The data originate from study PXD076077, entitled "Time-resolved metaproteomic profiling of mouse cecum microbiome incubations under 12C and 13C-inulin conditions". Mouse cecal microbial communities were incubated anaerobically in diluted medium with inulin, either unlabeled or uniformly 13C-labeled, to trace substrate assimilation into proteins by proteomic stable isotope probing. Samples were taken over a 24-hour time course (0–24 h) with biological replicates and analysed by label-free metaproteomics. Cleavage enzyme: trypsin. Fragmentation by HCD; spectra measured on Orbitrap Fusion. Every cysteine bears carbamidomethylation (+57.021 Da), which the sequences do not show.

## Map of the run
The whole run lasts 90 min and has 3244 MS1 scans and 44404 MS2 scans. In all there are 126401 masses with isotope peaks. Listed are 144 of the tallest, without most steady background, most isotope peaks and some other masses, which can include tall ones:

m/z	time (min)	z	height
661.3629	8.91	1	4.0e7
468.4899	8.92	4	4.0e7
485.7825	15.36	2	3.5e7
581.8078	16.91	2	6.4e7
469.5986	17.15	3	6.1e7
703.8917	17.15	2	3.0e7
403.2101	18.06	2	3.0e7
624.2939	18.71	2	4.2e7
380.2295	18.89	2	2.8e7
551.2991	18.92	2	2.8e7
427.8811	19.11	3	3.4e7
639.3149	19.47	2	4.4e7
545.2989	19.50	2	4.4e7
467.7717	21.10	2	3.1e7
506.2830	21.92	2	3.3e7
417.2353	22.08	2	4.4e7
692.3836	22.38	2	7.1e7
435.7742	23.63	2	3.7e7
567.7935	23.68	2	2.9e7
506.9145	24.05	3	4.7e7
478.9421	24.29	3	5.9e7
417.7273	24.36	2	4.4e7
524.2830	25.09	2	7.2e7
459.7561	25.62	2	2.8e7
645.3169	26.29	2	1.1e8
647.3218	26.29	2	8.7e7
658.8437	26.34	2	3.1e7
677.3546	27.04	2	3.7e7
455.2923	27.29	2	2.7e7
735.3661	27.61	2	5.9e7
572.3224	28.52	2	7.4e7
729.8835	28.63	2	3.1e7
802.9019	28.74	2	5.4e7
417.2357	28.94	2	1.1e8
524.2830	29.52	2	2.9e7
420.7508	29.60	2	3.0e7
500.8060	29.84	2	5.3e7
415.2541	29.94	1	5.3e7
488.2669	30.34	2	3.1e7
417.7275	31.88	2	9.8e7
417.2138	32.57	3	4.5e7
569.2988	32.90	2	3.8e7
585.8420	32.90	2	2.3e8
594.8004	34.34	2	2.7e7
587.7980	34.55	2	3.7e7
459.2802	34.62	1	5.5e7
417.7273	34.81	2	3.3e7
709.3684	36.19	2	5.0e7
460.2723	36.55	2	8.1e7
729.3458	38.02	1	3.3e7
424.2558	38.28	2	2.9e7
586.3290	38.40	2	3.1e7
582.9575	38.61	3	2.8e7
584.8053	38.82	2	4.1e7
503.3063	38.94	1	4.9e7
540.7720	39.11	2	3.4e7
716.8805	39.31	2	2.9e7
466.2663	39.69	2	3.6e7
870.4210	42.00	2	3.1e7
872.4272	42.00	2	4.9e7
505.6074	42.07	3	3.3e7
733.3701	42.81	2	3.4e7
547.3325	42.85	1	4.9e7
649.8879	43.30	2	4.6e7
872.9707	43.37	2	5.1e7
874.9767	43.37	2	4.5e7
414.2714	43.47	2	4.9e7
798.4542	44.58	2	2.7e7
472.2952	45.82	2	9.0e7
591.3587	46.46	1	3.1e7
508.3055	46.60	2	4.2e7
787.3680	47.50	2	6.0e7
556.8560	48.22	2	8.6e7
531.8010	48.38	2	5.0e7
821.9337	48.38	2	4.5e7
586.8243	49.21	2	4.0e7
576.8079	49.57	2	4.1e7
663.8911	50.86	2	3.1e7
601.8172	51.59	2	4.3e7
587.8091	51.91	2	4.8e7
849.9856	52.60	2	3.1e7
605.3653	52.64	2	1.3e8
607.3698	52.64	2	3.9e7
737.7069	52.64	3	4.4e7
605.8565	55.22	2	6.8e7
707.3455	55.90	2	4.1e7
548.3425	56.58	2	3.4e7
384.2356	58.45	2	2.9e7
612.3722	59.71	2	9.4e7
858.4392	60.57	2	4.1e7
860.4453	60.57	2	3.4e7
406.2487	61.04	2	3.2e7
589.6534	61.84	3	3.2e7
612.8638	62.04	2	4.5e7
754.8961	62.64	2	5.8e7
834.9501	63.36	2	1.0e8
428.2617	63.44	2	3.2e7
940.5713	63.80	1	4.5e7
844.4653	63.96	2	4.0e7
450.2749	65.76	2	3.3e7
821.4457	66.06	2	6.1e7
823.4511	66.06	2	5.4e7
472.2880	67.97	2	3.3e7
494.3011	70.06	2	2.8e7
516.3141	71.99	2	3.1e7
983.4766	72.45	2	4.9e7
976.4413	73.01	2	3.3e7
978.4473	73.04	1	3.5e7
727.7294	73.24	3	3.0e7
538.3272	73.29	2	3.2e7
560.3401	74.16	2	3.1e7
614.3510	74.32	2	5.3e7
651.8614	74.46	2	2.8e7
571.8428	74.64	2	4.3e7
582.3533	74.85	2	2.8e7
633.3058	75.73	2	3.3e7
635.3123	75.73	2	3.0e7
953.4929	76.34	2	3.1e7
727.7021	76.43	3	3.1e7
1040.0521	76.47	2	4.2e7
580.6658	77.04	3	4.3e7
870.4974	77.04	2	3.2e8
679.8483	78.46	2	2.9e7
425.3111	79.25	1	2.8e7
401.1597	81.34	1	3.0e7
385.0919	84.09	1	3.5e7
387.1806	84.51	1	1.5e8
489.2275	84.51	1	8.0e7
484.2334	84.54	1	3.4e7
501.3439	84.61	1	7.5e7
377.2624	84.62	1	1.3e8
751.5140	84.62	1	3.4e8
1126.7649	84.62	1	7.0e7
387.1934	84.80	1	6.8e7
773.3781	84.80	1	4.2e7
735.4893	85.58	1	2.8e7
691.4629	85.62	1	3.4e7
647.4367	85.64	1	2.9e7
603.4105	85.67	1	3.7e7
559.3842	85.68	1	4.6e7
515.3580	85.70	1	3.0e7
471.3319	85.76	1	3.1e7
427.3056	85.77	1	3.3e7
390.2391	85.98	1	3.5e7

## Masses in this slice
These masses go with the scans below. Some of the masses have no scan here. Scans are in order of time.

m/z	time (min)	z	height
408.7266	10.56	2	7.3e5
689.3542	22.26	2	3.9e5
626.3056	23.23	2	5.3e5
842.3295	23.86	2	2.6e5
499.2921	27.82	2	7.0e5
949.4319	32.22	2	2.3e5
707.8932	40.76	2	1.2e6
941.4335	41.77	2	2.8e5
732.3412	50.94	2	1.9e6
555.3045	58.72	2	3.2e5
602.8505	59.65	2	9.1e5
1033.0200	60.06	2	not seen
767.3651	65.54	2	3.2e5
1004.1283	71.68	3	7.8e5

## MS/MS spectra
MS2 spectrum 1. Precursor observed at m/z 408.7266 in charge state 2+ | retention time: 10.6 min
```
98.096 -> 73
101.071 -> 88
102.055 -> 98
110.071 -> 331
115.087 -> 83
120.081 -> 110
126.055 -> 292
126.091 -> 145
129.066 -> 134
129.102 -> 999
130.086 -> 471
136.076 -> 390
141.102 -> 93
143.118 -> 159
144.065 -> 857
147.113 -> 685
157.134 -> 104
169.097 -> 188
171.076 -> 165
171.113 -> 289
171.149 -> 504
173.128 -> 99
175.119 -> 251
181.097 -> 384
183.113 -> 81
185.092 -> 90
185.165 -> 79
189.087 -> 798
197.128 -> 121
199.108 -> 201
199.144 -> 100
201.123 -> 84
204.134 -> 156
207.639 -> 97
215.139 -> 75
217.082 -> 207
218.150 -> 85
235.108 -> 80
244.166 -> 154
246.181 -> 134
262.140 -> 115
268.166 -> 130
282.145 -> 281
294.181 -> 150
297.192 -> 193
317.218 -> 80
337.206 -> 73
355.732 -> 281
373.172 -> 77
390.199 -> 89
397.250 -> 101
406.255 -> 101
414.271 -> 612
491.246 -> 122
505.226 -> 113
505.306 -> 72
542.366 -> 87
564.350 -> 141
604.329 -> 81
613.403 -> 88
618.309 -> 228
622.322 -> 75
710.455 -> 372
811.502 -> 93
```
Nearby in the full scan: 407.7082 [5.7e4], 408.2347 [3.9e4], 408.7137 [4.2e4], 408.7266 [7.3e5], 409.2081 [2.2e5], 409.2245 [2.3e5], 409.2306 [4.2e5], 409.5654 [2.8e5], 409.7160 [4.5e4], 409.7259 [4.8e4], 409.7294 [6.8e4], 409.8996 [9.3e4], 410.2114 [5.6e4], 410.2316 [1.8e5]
Fragment annotation:
* 147.113 = y1 +K
* 262.140 = y2 +D
* 390.199 = y3 +Q
* 505.226 = y4 +D
* 618.309 = y5 +I
* 199.144 = b2 +VV
* 129.102 = y1-H2O
* 130.086 = y1-NH3
* 373.172 = y3-NH3
* 171.149 = a2
* 101.071 = immonium Q
Candidate sequences:
1. VVIDQDK - 85%

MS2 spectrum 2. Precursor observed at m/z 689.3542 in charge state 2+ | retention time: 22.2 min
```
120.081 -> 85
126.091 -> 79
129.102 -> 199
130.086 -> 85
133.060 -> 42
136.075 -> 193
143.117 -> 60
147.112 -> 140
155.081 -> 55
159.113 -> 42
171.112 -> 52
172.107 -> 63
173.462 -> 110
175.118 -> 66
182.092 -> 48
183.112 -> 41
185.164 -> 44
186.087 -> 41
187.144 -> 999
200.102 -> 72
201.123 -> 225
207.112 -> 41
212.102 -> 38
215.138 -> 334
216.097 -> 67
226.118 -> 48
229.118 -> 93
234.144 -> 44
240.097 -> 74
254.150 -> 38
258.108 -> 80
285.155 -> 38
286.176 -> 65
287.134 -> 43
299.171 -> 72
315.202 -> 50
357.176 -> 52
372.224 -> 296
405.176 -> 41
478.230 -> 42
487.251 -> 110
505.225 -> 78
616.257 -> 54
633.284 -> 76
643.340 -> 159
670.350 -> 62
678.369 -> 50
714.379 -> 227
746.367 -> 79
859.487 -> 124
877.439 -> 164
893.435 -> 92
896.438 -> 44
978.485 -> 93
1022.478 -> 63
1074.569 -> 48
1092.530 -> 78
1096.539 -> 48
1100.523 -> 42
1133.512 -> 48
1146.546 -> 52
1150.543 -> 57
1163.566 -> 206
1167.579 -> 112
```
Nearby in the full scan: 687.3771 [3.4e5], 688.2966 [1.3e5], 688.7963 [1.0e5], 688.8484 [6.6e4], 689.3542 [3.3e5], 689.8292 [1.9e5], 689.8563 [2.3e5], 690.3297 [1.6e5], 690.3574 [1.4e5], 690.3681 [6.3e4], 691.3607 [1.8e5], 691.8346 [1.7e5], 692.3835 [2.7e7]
Fragment annotation:
* 147.112 = y1 +K
* 315.202 = y3 +PA
* 372.224 = y4 +G
* 487.251 = y5 +D
* 643.340 = y7 +GV
* 714.379 = y8 +A
* 877.439 = y9 +Y
* 978.485 = y10 +T
* 1092.530 = y11 +N
* 1163.566 = y12 +A
* 215.138 = b2 +TI
* 286.176 = b3 +A
* 129.102 = y1-H2O
* 130.086 = y1-NH3
* 201.123 = y2-NH3
* 1146.546 = y12-NH3
* 187.144 = a2
* 155.081 = internal-GP
* 186.087 = internal-AN
* 216.097 = internal-NT
* 226.118 = internal-GPA
* 287.134 = internal-ANT
* 299.171 = internal-IAN
* 136.075 = immonium Y
Candidate sequences:
1. TIANTYAGVDGPAK - 99%

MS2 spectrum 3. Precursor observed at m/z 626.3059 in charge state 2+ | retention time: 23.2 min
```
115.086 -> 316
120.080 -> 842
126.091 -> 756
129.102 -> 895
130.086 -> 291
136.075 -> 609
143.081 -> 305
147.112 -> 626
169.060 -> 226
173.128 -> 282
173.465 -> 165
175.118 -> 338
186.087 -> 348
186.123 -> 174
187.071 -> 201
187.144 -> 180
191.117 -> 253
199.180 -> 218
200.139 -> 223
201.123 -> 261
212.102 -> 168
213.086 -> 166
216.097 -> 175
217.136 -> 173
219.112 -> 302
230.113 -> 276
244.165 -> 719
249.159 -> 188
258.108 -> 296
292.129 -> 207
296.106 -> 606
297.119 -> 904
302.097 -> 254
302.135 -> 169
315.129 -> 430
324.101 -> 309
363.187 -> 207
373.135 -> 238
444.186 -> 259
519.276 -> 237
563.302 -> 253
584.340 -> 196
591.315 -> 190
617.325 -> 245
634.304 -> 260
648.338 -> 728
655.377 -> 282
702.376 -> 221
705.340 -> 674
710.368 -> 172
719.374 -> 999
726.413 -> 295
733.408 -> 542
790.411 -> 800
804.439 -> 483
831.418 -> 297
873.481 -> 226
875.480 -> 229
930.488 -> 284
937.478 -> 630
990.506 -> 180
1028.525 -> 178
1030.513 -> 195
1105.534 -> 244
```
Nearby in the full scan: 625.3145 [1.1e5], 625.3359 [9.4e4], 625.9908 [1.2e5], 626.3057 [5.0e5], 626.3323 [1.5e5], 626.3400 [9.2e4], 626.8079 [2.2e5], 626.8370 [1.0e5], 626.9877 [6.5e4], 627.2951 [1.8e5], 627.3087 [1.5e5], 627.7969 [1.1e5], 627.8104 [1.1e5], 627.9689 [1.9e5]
Fragment annotation:
* 147.112 = y1 +K
* 244.165 = y2 +P
* 591.315 = y5 +SM[Oxidation]L
* 648.338 = y6 +G
* 719.374 = y7 +A
* 790.411 = y8 +A
* 937.478 = y9 +F
* 187.071 = b2 +EG
* 315.129 = b3 +Q
* 129.102 = y1-H2O
* 130.086 = y1-NH3
* 584.340 = y6-CH4SO
* 655.377 = y7-CH4SO
* 726.413 = y8-CH4SO
* 873.481 = y9-CH4SO
* 1105.534 = y11-NH3
* 169.060 = b2-H2O
* 297.119 = b3-H2O
* 444.186 = b4-H2O
* 216.097 = internal-AGS
* 120.080 = immonium F
Candidate sequences:
1. EGQFAAGSM[Oxidation]LPK - 99%

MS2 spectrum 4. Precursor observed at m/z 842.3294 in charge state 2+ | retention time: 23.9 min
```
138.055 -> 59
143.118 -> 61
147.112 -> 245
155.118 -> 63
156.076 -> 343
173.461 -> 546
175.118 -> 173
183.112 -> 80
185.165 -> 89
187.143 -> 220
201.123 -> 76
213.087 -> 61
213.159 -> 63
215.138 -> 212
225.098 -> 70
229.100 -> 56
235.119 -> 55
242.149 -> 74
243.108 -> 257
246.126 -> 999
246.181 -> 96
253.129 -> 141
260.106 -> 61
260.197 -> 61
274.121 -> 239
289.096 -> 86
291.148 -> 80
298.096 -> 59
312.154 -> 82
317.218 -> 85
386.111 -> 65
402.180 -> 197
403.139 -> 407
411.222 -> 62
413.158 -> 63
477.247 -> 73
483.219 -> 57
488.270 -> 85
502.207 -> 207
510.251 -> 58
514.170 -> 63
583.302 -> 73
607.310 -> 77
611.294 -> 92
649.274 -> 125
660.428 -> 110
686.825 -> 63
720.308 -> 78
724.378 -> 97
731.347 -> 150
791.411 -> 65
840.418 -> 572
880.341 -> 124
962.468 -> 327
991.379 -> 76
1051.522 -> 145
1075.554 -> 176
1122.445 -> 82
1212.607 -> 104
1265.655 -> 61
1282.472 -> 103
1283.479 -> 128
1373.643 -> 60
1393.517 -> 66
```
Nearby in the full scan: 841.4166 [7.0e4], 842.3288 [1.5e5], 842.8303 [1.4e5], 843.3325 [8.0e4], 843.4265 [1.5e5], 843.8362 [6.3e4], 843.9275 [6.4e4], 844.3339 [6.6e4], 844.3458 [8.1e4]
Fragment annotation:
* 156.076 = y1 +H
* 243.108 = y2 +S
* 403.139 = y3 +C
* 502.207 = y4 +V
* 649.274 = y5 +F
* 720.308 = y6 +A
* 880.341 = y7 +C
* 1122.445 = y9 +NQ
* 1282.472 = y10 +C
* 274.121 = b2 +CI
* 402.180 = b3 +Q
* 225.098 = y2-H2O
* 991.379 = y8-NH3
* 1393.517 = y11-NH3
* 246.126 = a2
* 1283.479 = y10 isotope
Candidate sequences:
1. CIQCNQCAFVCSH - 99%

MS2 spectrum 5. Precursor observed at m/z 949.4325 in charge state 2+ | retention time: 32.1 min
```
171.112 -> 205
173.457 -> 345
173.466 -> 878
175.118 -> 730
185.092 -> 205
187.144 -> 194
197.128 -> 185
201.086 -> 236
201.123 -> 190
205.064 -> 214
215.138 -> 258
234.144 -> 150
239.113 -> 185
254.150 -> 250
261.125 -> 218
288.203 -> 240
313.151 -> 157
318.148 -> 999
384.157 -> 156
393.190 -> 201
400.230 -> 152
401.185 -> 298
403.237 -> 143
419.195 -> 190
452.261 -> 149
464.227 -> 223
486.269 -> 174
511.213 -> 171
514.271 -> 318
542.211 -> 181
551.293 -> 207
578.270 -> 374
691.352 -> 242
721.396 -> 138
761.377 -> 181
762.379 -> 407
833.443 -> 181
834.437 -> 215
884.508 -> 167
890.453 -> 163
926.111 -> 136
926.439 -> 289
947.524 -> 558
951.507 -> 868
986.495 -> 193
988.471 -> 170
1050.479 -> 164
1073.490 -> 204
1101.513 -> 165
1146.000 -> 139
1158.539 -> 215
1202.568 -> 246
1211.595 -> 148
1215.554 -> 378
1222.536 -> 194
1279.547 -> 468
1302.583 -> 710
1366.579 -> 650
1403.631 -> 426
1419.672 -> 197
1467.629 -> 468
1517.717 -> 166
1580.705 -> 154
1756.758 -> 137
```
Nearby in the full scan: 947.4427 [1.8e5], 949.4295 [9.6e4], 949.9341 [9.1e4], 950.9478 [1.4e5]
Fragment annotation:
* 175.118 = y1 +R
* 393.190 = y3 +AM[Oxidation]
* 464.227 = y4 +A
* 578.270 = y5 +N
* 691.352 = y6 +L
* 890.453 = y8 +QA
* 1050.479 = y9 +C
* 1222.536 = y11 +GD
* 1279.547 = y12 +G
* 1366.579 = y13 +S
* 1467.629 = y14 +T
* 1580.705 = y15 +L
* 171.112 = b2 +IG
* 318.148 = b3 +M[Oxidation]
* 400.230 = y4-CH4SO
* 1101.513 = y10-CH4SO
* 1215.554 = y12-CH4SO
* 1403.631 = y14-CH4SO
* 254.150 = b3-CH4SO
* 514.271 = b5-H2O
* 1302.583 = b13-H2O
* 419.195 = internal-GM[Oxidation]LT
Candidate sequences:
1. IGM[Oxidation]LTSGGDCQALNAAM[Oxidation]R - 99%

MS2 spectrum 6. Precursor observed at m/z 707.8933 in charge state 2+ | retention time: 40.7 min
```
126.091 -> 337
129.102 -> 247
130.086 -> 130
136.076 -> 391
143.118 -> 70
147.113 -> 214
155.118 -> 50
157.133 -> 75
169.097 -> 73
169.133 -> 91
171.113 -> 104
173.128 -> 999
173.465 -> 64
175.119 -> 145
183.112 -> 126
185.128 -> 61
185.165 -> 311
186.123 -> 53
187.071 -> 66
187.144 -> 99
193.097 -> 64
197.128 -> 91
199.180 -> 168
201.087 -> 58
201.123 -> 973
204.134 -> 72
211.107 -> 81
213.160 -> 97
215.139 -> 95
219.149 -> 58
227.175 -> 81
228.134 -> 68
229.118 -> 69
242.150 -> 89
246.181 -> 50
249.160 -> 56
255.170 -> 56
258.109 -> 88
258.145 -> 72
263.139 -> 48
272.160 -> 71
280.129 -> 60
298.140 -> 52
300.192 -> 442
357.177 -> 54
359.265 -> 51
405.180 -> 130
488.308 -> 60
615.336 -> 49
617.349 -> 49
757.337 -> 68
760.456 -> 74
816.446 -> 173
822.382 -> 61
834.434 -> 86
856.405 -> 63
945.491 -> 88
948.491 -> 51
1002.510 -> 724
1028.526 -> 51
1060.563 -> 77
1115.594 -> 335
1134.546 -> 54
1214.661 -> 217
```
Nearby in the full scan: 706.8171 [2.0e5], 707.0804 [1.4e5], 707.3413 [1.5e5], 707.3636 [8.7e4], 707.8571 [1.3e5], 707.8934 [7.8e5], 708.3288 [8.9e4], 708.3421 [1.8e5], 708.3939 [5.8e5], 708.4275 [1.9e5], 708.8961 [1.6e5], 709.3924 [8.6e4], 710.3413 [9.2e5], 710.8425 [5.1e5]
Fragment annotation:
* 147.113 = y1 +K
* 246.181 = y2 +V
* 359.265 = y3 +L
* 488.308 = y4 +E
* 617.349 = y5 +E
* 816.446 = y7 +AQ
* 945.491 = y8 +E
* 1002.510 = y9 +G
* 1115.594 = y10 +I
* 1214.661 = y11 +V
* 201.123 = b2 +TV
* 300.192 = b3 +V
* 129.102 = y1-H2O
* 130.086 = y1-NH3
* 183.112 = b2-H2O
* 173.128 = a2
* 143.118 = internal-IG-CO
* 171.113 = internal-IG
* 185.165 = internal-VI-CO
* 187.071 = internal-GE
* 201.087 = internal-EA
* 213.160 = internal-VI
* 258.109 = internal-QE
Candidate sequences:
1. TVVIGEAQEELVK - 99%

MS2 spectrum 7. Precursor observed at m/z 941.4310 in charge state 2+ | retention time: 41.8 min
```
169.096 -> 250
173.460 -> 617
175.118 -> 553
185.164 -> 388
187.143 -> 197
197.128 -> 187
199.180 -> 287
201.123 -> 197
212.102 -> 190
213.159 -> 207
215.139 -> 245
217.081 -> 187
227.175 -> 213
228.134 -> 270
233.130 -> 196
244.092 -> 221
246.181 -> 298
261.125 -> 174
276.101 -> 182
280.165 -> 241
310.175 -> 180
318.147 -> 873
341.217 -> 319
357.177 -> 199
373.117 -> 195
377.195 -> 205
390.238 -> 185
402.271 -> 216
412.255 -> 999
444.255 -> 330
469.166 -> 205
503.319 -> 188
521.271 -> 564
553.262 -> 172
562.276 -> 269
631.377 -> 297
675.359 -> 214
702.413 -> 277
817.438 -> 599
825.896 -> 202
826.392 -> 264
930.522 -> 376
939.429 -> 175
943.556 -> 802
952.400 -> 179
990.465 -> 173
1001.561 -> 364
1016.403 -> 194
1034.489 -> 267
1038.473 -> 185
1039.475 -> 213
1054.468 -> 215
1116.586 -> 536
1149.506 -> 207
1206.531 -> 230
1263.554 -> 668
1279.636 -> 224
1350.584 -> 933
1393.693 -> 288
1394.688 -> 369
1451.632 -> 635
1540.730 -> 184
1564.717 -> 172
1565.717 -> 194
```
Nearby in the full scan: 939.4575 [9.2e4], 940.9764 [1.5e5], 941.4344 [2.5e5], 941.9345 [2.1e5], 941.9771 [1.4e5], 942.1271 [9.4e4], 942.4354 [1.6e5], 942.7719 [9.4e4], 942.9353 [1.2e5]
Against scan 5, the neutral mass is about 16.00 Da lighter. The peaks in common include that scan's b3 and y1. Shifted by that mass: scan 5's y3 to 377.195, y5 to 562.276, y6 to 675.359, y9 to 1034.489, y11 to 1206.531.
Fragment annotation:
* 175.118 = y1 +R
* 377.195 = y3 +AM
* 562.276 = y5 +NA
* 675.359 = y6 +L
* 1034.489 = y9 +CQA
* 1149.506 = y10 +D
* 1206.531 = y11 +G
* 1263.554 = y12 +G
* 1350.584 = y13 +S
* 1451.632 = y14 +T
* 1564.717 = y15 +L
* 318.147 = b3 +IGM[Oxidation]
* 1565.717 = y15 isotope
Candidate sequences:
1. IGM[Oxidation]LTSGGDCQALNAAMR - 99%

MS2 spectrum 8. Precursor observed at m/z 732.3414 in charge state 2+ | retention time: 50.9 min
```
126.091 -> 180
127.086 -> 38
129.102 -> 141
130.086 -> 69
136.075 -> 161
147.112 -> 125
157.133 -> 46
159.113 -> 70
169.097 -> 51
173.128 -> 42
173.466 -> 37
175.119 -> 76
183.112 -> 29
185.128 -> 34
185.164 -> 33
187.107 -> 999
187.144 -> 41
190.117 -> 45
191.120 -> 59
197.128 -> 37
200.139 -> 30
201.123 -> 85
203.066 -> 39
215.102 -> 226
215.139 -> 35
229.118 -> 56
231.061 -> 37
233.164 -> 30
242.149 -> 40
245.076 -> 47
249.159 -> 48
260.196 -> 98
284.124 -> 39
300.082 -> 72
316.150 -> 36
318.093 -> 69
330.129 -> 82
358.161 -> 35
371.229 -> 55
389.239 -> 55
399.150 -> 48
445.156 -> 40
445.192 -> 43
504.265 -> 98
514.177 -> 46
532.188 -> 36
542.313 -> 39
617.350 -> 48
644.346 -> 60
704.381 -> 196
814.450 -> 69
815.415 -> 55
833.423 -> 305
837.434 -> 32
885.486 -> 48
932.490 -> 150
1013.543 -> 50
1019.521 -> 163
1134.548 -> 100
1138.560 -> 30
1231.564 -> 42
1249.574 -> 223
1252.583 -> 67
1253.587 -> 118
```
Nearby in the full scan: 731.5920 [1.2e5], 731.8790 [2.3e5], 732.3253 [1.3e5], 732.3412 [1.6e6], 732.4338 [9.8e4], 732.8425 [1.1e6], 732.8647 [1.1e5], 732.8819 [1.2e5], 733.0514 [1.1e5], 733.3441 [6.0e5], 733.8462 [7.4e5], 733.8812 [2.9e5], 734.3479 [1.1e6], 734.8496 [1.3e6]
Fragment annotation:
* 147.112 = y1 +K
* 260.196 = y2 +L
* 389.239 = y3 +E
* 504.265 = y4 +D
* 617.350 = y5 +L
* 704.381 = y6 +S
* 833.423 = y7 +E
* 932.490 = y8 +V
* 1019.521 = y9 +S
* 1134.548 = y10 +D
* 1249.574 = y11 +D
* 215.102 = b2 +DV
* 330.129 = b3 +D
* 445.156 = b4 +D
* 532.188 = b5 +S
* 129.102 = y1-H2O
* 130.086 = y1-NH3
* 371.229 = y3-H2O
* 815.415 = y7-H2O
* 1231.564 = y11-H2O
* 514.177 = b5-H2O
* 187.107 = a2
* 173.128 = internal-SL-CO
* 183.112 = internal-SL-H2O
* 201.123 = internal-SL
* 203.066 = internal-DS
* 229.118 = internal-VE
* 231.061 = internal-DD
* 245.076 = internal-DE
* 300.082 = internal-DDS-H2O
* 316.150 = internal-SVE
* 318.093 = internal-DDS
* 358.161 = internal-LDE
* 445.192 = internal-ESLD
Candidate sequences:
1. DVDDSVESLDELK - 99%

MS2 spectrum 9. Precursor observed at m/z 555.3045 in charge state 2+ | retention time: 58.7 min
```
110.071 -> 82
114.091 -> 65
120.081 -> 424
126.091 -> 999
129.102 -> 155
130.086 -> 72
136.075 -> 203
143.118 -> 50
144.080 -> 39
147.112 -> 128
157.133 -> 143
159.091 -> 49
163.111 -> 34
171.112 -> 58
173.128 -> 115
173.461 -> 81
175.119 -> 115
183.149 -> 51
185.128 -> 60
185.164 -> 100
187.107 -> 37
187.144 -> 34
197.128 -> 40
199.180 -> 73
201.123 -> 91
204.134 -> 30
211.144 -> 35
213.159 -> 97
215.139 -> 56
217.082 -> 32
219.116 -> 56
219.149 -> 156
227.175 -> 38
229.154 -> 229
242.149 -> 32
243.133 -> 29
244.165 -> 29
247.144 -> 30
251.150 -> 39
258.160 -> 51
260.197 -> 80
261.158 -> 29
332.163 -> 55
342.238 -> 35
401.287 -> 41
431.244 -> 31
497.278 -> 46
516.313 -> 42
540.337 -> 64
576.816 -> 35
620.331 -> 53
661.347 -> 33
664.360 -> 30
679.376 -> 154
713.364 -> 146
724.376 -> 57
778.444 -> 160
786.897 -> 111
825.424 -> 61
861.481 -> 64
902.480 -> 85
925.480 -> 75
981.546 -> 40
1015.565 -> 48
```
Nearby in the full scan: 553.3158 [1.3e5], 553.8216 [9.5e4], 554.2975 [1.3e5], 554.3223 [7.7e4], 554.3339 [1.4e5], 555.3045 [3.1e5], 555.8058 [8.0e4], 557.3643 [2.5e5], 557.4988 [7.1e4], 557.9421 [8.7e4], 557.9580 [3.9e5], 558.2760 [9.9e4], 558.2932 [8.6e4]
Fragment annotation:
* 175.119 = y1 +R
* 401.287 = y3 +LL
* 516.313 = y4 +D
* 679.376 = y5 +Y
* 778.444 = y6 +V
* 925.480 = y7 +M[Oxidation]
* 185.128 = b2 +AL
* 332.163 = b3 +M[Oxidation]
* 861.481 = y7-CH4SO
* 157.133 = a2
* 136.075 = immonium Y
Candidate sequences:
1. ALM[Oxidation]VYDLLR - 99%

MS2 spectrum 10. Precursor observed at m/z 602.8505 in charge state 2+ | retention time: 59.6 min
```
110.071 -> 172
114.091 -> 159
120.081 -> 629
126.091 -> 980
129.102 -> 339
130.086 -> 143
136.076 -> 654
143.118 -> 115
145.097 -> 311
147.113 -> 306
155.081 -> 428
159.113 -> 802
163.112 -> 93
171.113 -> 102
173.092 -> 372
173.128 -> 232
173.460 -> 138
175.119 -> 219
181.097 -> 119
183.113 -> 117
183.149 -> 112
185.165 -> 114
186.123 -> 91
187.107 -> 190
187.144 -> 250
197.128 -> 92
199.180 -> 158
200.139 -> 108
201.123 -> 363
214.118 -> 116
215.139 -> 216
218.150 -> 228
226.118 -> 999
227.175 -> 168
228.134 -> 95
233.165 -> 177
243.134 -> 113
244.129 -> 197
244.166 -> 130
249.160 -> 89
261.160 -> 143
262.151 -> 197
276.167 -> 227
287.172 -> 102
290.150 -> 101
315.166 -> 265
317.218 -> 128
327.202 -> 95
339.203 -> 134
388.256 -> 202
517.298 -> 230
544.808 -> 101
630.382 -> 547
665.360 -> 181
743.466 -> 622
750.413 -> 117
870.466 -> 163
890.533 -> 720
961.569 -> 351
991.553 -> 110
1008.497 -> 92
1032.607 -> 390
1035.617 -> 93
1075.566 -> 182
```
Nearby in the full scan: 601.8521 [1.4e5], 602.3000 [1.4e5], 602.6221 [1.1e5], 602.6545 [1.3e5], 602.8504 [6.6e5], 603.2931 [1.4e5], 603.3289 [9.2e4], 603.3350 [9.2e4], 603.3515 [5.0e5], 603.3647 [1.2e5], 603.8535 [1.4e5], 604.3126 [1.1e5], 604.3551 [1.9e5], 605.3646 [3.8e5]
Fragment annotation:
* 147.113 = y1 +K
* 218.150 = y2 +A
* 317.218 = y3 +V
* 388.256 = y4 +A
* 517.298 = y5 +E
* 630.382 = y6 +L
* 743.466 = y7 +L
* 890.533 = y8 +F
* 961.569 = y9 +A
* 1032.607 = y10 +A
* 173.092 = b2 +AT
* 244.129 = b3 +A
* 315.166 = b4 +A
* 129.102 = y1-H2O
* 130.086 = y1-NH3
* 200.139 = y2-H2O
* 201.123 = y2-NH3
* 155.081 = b2-H2O
* 226.118 = b3-H2O
* 870.466 = b9-H2O
* 145.097 = a2
* 287.172 = a4
* 143.118 = internal-AV-CO
* 171.113 = internal-AV
* 199.180 = internal-LL-CO
* 215.139 = internal-LE-CO
* 227.175 = internal-LL
* 233.165 = internal-FL-CO
* 243.134 = internal-LE
* 261.160 = internal-FL
* 290.150 = internal-AAF
* 120.081 = immonium F
Candidate sequences:
1. ATAAFLLEAVAK - 99%

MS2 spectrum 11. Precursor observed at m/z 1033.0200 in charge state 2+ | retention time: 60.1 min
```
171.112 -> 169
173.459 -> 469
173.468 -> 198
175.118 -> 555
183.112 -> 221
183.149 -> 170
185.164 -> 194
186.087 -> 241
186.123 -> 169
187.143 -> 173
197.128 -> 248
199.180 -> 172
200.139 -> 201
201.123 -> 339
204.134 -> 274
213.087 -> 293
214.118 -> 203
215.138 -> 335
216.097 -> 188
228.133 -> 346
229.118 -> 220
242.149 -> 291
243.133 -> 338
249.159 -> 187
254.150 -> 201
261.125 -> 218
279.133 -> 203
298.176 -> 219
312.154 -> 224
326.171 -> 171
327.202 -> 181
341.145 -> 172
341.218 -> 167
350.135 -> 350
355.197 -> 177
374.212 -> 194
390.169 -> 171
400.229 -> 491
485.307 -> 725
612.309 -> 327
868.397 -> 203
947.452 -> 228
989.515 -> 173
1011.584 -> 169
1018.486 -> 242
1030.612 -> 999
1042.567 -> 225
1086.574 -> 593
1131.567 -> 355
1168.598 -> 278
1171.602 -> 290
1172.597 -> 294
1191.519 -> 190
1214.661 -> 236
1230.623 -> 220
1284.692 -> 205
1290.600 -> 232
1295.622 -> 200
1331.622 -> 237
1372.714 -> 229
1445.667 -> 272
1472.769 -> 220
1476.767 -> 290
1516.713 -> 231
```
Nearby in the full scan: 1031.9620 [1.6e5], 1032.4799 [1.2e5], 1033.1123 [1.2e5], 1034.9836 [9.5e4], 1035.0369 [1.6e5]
Fragment annotation:
* 485.307 = y4
* 1042.567 = y9
* 1171.602 = y10 +E
* 1284.692 = y11 +I
* 1472.769 = y13 +TS
* 350.135 = b3 +EGY
* 1172.597 = y10 isotope
Candidate sequences:
1. EGYLETSIEYGLSHPQIK selected as M+1 - 75%

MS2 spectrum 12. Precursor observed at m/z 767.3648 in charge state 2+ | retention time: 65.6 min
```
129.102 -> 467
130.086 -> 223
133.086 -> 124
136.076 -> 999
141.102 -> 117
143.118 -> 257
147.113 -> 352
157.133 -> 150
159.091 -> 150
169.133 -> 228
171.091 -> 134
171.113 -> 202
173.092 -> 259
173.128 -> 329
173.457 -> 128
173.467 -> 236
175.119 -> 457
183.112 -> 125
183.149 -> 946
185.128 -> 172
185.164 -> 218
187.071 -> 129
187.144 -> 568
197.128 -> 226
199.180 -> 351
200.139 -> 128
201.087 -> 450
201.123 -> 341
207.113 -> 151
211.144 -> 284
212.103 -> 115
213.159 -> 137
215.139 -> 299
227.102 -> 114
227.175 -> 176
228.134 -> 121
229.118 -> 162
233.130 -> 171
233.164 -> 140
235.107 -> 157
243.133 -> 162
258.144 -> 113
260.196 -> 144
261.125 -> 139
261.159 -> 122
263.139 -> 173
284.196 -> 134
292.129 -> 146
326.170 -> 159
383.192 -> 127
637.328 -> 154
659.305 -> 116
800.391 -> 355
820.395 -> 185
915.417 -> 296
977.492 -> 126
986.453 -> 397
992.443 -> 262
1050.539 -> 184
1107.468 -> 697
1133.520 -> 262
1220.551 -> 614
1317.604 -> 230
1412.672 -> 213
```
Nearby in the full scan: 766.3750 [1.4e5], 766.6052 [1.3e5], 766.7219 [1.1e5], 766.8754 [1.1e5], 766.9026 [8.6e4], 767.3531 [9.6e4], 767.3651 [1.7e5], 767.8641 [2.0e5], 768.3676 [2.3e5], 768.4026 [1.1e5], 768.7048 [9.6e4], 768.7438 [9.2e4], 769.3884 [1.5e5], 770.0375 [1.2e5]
Fragment annotation:
* 175.119 = y1 +R
* 637.328 = y5
* 800.391 = y6 +Y
* 915.417 = y7 +D
* 986.453 = y8 +A
* 1133.520 = y9 +F
* 1220.551 = y10 +S
* 201.087 = b2 +AE
* 383.192 = b4-H2O
* 173.092 = a2
* 136.076 = immonium Y
Candidate sequences:
1. AELSFADYGEYLR - 99%
Probably co-isolated: TIPIDGDFFSYTR (2+), giving b2 215.139, y6 820.395, y8 992.443, y9 1107.468, y11 1317.604

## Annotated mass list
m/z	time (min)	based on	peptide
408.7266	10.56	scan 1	VVIDQDK
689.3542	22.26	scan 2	TIANTYAGVDGPAK
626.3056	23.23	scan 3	EGQFAAGSM[Oxidation]LPK
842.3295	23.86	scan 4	CIQCNQCAFVCSH
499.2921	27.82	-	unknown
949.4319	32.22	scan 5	IGM[Oxidation]LTSGGDCQALNAAM[Oxidation]R
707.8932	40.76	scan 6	TVVIGEAQEELVK
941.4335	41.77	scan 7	IGM[Oxidation]LTSGGDCQALNAAMR
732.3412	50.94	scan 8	DVDDSVESLDELK
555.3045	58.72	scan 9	ALM[Oxidation]VYDLLR
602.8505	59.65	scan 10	ATAAFLLEAVAK
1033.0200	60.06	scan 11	EGYLETSIEYGLSHPQIK selected as M+1 (uncertain)
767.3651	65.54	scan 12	AELSFADYGEYLR
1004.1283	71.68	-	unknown